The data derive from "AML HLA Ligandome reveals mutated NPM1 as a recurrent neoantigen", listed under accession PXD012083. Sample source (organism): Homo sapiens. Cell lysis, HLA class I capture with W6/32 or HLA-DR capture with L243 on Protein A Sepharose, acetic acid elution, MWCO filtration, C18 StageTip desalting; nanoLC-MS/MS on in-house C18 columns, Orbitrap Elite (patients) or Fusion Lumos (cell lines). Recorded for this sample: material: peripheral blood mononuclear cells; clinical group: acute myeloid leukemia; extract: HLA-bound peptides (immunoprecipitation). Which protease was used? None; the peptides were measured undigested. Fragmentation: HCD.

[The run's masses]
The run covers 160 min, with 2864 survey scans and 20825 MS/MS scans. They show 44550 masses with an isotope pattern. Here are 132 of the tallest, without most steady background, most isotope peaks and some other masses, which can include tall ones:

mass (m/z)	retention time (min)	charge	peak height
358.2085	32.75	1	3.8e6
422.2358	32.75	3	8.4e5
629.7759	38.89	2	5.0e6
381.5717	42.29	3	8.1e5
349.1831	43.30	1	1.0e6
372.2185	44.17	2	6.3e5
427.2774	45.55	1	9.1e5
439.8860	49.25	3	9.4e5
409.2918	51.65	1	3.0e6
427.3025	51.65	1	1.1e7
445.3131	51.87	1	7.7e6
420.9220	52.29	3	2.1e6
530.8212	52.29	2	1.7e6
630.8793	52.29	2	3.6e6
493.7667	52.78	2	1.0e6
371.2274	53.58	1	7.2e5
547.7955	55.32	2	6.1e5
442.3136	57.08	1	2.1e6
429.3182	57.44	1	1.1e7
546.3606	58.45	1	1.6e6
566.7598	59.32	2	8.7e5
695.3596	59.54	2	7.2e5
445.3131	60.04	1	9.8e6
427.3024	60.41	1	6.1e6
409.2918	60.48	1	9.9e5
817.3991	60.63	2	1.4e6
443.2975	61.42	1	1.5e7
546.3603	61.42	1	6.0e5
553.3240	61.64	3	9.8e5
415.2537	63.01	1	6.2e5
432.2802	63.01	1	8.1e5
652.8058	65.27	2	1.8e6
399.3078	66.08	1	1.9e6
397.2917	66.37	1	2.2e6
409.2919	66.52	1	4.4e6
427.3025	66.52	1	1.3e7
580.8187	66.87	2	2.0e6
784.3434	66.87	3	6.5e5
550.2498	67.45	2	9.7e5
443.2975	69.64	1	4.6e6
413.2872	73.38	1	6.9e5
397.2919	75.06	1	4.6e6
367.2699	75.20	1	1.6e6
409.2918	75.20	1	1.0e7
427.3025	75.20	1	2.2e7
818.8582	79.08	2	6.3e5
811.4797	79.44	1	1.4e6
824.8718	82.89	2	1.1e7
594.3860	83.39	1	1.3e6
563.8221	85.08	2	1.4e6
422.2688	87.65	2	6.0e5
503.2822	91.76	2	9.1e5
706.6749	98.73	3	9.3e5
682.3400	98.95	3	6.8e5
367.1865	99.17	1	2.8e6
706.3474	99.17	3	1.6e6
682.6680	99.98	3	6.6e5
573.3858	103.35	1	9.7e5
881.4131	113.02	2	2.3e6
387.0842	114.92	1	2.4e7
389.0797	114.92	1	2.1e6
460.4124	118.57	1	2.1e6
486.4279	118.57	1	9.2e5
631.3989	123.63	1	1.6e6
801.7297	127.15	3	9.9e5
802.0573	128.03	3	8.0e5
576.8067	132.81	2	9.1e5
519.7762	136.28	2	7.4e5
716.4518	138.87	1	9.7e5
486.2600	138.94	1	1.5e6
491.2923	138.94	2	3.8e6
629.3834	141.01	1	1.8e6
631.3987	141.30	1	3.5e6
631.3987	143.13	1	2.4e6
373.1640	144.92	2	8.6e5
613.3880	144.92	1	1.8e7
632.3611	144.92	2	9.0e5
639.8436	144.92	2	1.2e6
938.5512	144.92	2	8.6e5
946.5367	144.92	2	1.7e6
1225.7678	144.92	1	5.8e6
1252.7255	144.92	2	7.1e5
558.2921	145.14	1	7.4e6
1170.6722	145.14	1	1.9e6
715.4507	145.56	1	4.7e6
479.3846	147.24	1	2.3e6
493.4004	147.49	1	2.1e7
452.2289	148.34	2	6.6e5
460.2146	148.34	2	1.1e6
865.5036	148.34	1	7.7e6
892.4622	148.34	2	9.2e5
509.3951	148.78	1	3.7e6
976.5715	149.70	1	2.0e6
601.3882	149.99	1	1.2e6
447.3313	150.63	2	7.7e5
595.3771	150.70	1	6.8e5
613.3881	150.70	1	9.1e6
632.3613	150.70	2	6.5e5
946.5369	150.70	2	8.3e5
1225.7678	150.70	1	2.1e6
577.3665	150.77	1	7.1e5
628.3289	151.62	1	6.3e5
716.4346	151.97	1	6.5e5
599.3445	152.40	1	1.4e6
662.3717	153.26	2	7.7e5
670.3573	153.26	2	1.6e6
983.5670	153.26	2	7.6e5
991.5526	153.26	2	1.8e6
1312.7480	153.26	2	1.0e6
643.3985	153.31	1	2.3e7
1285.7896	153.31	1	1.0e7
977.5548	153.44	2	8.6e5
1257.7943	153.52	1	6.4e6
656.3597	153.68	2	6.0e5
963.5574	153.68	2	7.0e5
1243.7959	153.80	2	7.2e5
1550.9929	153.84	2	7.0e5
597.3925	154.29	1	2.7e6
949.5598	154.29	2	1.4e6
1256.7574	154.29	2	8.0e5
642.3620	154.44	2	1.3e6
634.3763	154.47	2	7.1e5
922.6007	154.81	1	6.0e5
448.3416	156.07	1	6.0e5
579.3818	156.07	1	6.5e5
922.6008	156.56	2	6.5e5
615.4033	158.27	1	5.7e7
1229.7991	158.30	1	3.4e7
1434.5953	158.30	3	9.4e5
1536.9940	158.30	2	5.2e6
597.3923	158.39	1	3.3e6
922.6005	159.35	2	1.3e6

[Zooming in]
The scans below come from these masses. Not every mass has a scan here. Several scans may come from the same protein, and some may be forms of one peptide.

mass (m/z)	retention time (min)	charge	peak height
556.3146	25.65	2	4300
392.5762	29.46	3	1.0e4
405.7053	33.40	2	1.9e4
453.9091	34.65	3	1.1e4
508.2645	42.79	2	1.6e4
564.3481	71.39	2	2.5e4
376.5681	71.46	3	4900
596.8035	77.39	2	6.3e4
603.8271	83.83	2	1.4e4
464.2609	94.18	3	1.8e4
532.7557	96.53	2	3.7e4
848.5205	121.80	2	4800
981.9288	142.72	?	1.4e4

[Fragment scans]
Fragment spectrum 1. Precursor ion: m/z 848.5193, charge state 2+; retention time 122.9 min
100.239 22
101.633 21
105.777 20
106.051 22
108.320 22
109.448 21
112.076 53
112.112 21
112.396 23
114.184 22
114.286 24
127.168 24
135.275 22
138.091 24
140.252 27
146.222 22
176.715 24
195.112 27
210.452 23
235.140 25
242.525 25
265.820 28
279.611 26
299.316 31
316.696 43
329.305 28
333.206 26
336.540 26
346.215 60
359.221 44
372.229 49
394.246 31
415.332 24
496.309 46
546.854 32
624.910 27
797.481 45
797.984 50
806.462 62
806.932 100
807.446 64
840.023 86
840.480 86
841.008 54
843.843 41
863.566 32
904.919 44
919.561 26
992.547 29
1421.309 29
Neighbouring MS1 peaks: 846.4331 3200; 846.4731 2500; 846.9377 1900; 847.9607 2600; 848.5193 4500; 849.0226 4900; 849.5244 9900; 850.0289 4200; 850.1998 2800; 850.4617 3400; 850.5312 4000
Candidates, best first: none found

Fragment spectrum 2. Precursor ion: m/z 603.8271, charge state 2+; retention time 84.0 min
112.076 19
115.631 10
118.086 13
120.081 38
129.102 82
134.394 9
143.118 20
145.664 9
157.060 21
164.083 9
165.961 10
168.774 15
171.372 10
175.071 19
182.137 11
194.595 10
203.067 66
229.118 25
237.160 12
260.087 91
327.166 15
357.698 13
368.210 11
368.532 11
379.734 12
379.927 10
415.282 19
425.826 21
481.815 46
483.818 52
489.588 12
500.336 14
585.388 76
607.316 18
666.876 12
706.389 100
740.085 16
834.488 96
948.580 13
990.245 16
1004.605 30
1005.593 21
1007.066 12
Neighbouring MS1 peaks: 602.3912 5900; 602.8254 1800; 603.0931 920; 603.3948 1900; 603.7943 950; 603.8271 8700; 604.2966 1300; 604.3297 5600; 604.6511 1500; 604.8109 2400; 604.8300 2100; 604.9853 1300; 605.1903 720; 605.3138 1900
Candidates, best first: {"SDGLKGRVFEV": "99%"}
Source protein: Small ribosomal subunit protein eS1 (RPS3A, P61247)
Annotation: 706.389 -> y6, 834.488 -> y7, 260.087 -> b3, 203.067 -> b2, 120.081 -> F immonium, 1004.605 -> y9, 229.118 -> y2-H2O, 175.071 -> a2, 118.086 -> y1, 357.698 -> b7²⁺

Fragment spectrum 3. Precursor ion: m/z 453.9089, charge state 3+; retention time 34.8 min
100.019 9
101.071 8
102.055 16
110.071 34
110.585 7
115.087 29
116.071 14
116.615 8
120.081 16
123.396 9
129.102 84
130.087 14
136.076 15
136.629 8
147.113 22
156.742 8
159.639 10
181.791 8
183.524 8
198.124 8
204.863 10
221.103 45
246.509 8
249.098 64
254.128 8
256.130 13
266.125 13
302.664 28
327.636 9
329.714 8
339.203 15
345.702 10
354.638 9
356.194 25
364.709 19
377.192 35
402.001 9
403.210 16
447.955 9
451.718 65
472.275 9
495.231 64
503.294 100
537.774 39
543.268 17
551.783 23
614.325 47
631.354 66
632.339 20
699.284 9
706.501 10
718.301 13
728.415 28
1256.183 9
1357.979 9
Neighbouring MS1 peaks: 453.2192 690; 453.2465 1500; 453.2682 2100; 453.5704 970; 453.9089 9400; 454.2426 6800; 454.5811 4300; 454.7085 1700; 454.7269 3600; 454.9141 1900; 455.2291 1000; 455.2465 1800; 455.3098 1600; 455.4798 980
Candidates, best first: {"(-17.03)-QHKPSAPQGGRLT": "90%"}
Source protein: Ras-related protein Rab-14 (RAB14, P61106)
Annotation: 503.294 -> y5, 631.354 -> y6, 249.098 -> b2, 614.325 -> y6-NH3, 221.103 -> a2, 377.192 -> b3, 110.071 -> H immonium, 728.415 -> y7, 356.194 -> y7-NH3²⁺, 364.709 -> y7²⁺, 543.268 -> b5-H2O, 102.055 -> y1-H2O, 256.130 -> int. PSA, 101.071 -> Q immonium

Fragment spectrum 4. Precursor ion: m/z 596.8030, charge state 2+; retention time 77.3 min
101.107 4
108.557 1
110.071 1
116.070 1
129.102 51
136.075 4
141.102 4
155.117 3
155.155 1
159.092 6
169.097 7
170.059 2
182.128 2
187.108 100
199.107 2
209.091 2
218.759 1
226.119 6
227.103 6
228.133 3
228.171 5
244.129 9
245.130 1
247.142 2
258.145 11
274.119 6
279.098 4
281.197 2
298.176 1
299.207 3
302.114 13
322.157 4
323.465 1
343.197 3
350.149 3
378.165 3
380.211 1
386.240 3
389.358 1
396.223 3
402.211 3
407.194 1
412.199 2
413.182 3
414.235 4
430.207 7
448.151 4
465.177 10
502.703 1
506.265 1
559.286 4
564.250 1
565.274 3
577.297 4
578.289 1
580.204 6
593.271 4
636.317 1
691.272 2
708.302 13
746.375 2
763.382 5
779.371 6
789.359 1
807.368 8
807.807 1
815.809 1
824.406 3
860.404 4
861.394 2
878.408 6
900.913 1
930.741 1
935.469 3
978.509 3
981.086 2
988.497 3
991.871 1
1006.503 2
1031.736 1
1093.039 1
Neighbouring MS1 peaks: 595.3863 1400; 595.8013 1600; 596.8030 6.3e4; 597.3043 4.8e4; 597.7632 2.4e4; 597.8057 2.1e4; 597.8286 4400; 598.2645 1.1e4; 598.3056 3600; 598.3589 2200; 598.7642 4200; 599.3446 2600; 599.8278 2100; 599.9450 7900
Candidates, best first: {"KDWYDVKAPA": "99%"}
Source protein: Small ribosomal subunit protein eS1 (RPS3A, P61247)
Annotation: 187.108 -> y2, 708.302 -> b5, 302.114 -> int. DW, 258.145 -> y3, 465.177 -> int. DWY, 244.129 -> b2, 807.368 -> b6, 169.097 -> y2-H2O, 430.207 -> b3, 274.119 -> int. DW-CO, 580.204 -> int. DWYD, 226.119 -> b2-H2O, 779.371 -> a6, 159.092 -> W immonium, 227.103 -> b2-NH3, 228.171 -> int. VK, 279.098 -> int. YD, 322.157 -> int. WY-CO, 101.107 -> a1, 593.271 -> b4, 414.235 -> int. DVKA, 136.075 -> Y immonium, 988.497 -> b8-H2O, 402.211 -> a3, 350.149 -> int. WY, 343.197 -> int. DVK, 386.240 -> y4, 565.274 -> a4, 299.207 -> int. VKA, 413.182 -> b3-NH3, 935.469 -> b7, 378.165 -> int. YDV, 978.509 -> a8, 412.199 -> b3-H2O, 1006.503 -> b8, 691.272 -> b5-NH3, 746.375 -> y7-NH3, 506.265 -> int. YDVK, 789.359 -> b6-H2O, 245.130 -> b2 13C, 564.250 -> int. WYDV

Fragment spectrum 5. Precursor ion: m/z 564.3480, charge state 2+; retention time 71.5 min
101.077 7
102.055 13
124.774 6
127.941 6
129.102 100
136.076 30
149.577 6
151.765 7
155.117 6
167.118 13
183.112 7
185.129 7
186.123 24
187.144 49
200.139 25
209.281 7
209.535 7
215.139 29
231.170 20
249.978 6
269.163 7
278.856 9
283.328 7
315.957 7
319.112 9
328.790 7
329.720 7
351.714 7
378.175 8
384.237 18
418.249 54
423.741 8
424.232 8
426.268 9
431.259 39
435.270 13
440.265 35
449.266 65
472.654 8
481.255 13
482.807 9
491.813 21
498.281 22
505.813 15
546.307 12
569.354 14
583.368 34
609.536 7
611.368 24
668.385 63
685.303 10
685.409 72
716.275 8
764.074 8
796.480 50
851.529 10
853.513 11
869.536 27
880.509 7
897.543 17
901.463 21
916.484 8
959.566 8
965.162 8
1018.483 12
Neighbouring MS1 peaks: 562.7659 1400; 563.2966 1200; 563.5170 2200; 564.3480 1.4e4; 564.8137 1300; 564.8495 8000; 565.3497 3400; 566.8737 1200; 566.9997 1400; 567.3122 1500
Candidates, best first: {"NIRNIGKTLV": "99%"}
Source protein: Small ribosomal subunit protein eS1 (RPS3A, P61247)
Annotation: 449.266 -> b8²⁺, 668.385 -> b6, 796.480 -> b7, 440.265 -> b8-H2O²⁺, 583.368 -> a5, 869.536 -> a8, 200.139 -> a2, 611.368 -> b5, 498.281 -> b4, 231.170 -> y2, 384.237 -> b3, 897.543 -> b8, 505.813 -> b9²⁺, 481.255 -> b4-NH3, 880.509 -> b8-NH3

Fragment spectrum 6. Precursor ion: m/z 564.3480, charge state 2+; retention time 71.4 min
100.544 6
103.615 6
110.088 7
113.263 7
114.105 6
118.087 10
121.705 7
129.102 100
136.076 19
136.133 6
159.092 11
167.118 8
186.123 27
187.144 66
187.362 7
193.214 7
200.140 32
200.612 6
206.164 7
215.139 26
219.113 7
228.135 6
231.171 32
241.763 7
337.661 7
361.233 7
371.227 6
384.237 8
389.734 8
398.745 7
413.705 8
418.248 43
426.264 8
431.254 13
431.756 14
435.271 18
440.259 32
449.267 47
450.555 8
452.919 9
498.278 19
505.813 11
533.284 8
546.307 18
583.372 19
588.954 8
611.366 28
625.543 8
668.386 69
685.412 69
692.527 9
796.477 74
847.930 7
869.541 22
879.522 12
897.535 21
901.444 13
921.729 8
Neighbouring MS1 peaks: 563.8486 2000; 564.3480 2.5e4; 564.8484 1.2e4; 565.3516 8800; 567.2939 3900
Same precursor as scan 5 and at about the same time. Shared peaks include scan 5's b4, b5, b6, b7, b8, b8²⁺, b9²⁺ and y2.
Candidates, best first: {"NIRNIGKTLV": "99%"}
Source protein: Small ribosomal subunit protein eS1 (RPS3A, P61247)
Annotation: 796.477 -> b7, 668.386 -> b6, 449.267 -> b8²⁺, 200.140 -> a2, 231.171 -> y2, 440.259 -> b8-H2O²⁺, 611.366 -> b5, 897.535 -> b8, 583.372 -> a5, 498.278 -> b4, 879.522 -> b8-H2O, 505.813 -> b9²⁺, 118.087 -> y1, 389.734 -> b7-H2O²⁺, 384.237 -> b3, 398.745 -> b7²⁺, 228.135 -> b2

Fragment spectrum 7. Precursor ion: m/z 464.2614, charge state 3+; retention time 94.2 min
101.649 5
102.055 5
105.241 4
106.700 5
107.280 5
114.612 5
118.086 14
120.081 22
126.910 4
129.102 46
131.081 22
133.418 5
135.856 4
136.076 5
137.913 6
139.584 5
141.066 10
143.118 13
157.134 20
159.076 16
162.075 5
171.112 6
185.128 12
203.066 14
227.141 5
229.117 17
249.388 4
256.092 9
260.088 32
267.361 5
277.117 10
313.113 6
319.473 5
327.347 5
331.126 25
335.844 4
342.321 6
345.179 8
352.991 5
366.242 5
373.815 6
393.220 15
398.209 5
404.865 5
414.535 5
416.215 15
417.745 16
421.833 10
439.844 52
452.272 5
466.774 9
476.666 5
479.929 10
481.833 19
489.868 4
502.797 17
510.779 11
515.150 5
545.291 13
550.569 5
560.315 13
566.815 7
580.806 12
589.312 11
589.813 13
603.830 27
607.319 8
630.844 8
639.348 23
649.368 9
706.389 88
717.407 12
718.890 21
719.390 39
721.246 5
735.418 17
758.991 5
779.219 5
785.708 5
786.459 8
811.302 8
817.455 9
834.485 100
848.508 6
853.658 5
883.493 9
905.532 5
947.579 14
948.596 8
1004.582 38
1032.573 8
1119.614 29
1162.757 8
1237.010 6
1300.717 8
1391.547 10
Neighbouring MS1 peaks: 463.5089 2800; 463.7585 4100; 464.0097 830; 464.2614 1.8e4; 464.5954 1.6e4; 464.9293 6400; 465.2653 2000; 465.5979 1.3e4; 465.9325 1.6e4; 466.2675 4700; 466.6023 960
Compared with scan 2, this peptide measures about 184.12 Da heavier. Recurring here: that scan's y1, y6, y7 and y9.
Candidates, best first: {"IASDGLKGRVFEV": "99%"}
Source protein: Small ribosomal subunit protein eS1 (RPS3A, P61247)
Annotation: 834.485 -> y7, 706.389 -> y6, 1004.582 -> y9, 260.088 -> int. SDG, 1119.614 -> y10, 603.830 -> y11²⁺, 331.126 -> int. ASDG, 639.348 -> y12²⁺, 120.081 -> F immonium, 157.134 -> a2, 502.797 -> y9²⁺, 229.117 -> y2-H2O, 417.745 -> y7²⁺, 118.086 -> y1, 947.579 -> y8, 560.315 -> y10²⁺, 185.128 -> b2, 649.368 -> y5, 817.455 -> y7-NH3, 345.179 -> y6-NH3²⁺, 630.844 -> y12-NH3²⁺, 102.055 -> E immonium

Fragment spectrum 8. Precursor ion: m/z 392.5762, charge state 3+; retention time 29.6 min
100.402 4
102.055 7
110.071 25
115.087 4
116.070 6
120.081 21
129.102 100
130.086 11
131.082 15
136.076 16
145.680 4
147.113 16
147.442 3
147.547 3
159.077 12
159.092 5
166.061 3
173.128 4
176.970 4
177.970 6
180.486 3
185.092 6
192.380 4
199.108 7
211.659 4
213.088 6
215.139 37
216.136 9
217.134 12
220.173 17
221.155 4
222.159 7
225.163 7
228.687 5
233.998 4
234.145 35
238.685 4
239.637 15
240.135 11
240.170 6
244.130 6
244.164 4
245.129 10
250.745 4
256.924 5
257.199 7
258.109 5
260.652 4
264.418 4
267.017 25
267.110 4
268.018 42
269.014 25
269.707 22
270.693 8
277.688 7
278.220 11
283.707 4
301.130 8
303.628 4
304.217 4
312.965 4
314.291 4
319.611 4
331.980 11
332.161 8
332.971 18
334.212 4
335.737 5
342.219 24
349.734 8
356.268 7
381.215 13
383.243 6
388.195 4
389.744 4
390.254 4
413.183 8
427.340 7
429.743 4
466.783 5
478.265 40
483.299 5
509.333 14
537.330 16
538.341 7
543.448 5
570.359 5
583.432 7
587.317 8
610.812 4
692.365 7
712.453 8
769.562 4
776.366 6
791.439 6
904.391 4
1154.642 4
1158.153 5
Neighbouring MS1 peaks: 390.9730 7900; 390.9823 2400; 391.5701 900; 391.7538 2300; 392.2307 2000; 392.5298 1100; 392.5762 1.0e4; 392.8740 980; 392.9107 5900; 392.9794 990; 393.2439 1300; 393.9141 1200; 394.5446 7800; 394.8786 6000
Candidates, best first: {"KKKVVDPFSK": "99%"}
Source protein: Small ribosomal subunit protein eS1 (RPS3A, P61247)
Annotation: 129.102 -> b2²⁺, 478.265 -> y4, 234.145 -> y2, 120.081 -> F immonium, 147.113 -> y1, 239.637 -> y4²⁺, 381.215 -> y3, 130.086 -> y1-NH3, 216.136 -> y2-H2O, 332.161 -> int. PFS, 349.734 -> b6²⁺, 583.432 -> b5, 257.199 -> b2, 692.365 -> y6, 356.268 -> int. KKV, 791.439 -> y7, 240.170 -> b2-NH3, 283.707 -> b5-NH3²⁺, 389.744 -> b7-NH3²⁺

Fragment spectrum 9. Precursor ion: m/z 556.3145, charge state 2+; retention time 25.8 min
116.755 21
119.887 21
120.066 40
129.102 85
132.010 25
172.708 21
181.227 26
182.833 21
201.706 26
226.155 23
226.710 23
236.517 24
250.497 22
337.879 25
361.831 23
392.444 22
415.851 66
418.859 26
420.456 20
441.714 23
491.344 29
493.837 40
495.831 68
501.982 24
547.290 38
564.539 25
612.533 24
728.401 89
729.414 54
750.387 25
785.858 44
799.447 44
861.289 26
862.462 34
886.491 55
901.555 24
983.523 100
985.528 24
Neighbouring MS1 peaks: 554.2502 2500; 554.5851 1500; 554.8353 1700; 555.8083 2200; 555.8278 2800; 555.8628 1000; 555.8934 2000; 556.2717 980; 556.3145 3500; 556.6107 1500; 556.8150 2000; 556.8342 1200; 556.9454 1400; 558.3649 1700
Candidates, best first: {"KPSAPQGGRLT": "95%"}
Source protein: Ras-related protein Rab-14 (RAB14, P61106)
Annotation: 983.523 -> y10, 728.401 -> y7, 886.491 -> y9, 799.447 -> y8, 120.066 -> y1, 862.462 -> b9-NH3, 226.155 -> b2

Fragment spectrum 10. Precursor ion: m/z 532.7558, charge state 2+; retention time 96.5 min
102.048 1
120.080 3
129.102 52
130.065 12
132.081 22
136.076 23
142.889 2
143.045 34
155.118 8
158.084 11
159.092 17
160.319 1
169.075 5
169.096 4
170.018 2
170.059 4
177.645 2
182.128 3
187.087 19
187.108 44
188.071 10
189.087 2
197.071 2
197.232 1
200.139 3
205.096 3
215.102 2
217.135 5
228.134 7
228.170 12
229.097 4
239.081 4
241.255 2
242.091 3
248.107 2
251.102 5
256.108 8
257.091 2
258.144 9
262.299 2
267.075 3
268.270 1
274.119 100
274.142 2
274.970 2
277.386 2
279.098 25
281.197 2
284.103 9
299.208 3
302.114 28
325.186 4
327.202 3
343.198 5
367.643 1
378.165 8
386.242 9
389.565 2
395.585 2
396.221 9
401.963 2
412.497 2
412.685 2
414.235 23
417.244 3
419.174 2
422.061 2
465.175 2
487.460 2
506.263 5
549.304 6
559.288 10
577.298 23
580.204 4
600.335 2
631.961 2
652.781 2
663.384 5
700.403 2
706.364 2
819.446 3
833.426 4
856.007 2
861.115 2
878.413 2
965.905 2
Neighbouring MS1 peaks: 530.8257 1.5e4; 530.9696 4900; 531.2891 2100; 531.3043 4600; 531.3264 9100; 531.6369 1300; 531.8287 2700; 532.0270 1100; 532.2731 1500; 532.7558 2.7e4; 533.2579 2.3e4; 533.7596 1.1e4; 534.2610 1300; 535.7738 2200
Against scan 4, this peptide measures about 128.09 Da lighter. Shared peaks include scan 4's y2, y3 and y4. Moved by the same mass: that scan's b3 to 302.114 (b2 here), b4 to 465.175 (b3 here), b5 to 580.204 (b4 here), b8 to 878.413 (b7 here).
Candidates, best first: {"DWYDVKAPA": "99%"}
Source protein: Small ribosomal subunit protein eS1 (RPS3A, P61247)
Annotation: 274.119 -> a2, 187.108 -> y2, 302.114 -> b2, 136.076 -> Y immonium, 414.235 -> int. DVKA, 159.092 -> W immonium, 284.103 -> b2-H2O, 386.242 -> y4, 258.144 -> y3, 378.165 -> int. YDV, 506.263 -> int. YDVK, 343.198 -> int. DVK, 580.204 -> b4, 169.096 -> y2-H2O, 299.208 -> int. VKA, 465.175 -> b3, 600.335 -> y6, 878.413 -> b7

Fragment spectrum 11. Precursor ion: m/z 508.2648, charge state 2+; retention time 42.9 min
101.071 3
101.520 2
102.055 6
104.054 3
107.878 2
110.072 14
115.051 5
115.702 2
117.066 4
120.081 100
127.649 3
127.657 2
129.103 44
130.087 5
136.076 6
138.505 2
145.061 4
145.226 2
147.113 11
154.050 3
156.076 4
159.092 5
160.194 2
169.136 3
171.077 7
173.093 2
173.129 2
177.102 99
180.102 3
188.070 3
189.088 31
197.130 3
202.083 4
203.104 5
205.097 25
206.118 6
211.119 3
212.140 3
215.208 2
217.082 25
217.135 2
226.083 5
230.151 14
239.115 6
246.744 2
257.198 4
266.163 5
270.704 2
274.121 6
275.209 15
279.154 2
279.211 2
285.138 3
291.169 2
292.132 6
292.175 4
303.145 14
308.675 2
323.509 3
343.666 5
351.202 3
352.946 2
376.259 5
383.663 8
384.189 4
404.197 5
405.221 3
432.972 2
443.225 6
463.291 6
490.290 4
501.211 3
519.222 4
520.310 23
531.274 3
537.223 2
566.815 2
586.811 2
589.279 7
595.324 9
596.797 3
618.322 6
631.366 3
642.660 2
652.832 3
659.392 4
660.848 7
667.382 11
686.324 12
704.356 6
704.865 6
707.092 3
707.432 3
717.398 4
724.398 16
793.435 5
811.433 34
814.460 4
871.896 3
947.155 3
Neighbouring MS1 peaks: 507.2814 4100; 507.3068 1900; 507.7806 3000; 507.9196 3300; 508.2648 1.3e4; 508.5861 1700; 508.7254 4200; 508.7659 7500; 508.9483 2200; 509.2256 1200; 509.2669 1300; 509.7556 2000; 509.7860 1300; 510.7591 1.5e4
Candidates, best first: {"GFSGFGSTKK": "99%"}
Source protein: Zinc finger matrin-type protein 2 (ZMAT2, Q96NC0)
Annotation: 120.081 -> F immonium, 177.102 -> a2, 129.103 -> y1-H2O, 811.433 -> y8, 189.088 -> int. ST, 205.097 -> b2, 520.310 -> y5, 724.398 -> y7, 275.209 -> y2, 230.151 -> int. TK, 667.382 -> y6, 147.113 -> y1, 171.077 -> int. ST-H2O, 274.121 -> b3-H2O, 463.291 -> y4, 292.132 -> b3, 793.435 -> y8-H2O, 376.259 -> y3, 130.087 -> y1-NH3, 145.061 -> int. SG, 117.066 -> int. SG-CO, 257.198 -> y2-H2O, 212.140 -> int. TK-H2O

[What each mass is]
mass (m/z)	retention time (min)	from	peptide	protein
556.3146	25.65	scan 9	KPSAPQGGRLT	RAB14
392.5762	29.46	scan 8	KKKVVDPFSK	RPS3A
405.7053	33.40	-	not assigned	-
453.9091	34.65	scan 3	(-17.03)-QHKPSAPQGGRLT	RAB14
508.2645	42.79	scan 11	GFSGFGSTKK	ZMAT2
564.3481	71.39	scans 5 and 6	NIRNIGKTLV	RPS3A
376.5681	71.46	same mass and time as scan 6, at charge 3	NIRNIGKTLV	RPS3A
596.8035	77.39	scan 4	KDWYDVKAPA	RPS3A
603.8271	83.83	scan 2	SDGLKGRVFEV	RPS3A
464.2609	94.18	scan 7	IASDGLKGRVFEV	RPS3A
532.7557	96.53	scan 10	DWYDVKAPA	RPS3A
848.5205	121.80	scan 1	not assigned	-
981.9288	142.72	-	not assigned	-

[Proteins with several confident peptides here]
- Scans 2, 4, 5, 6, 7, 8 and 10: 6 peptides of Small ribosomal subunit protein eS1 (RPS3A, P61247). These scans cover residues 18-37, 40-49 and 57-69 of its 264 residues.
- Scans 3 and 9: 2 peptides of Ras-related protein Rab-14 (RAB14, P61106). These scans cover residues 191-203 of its 215 residues.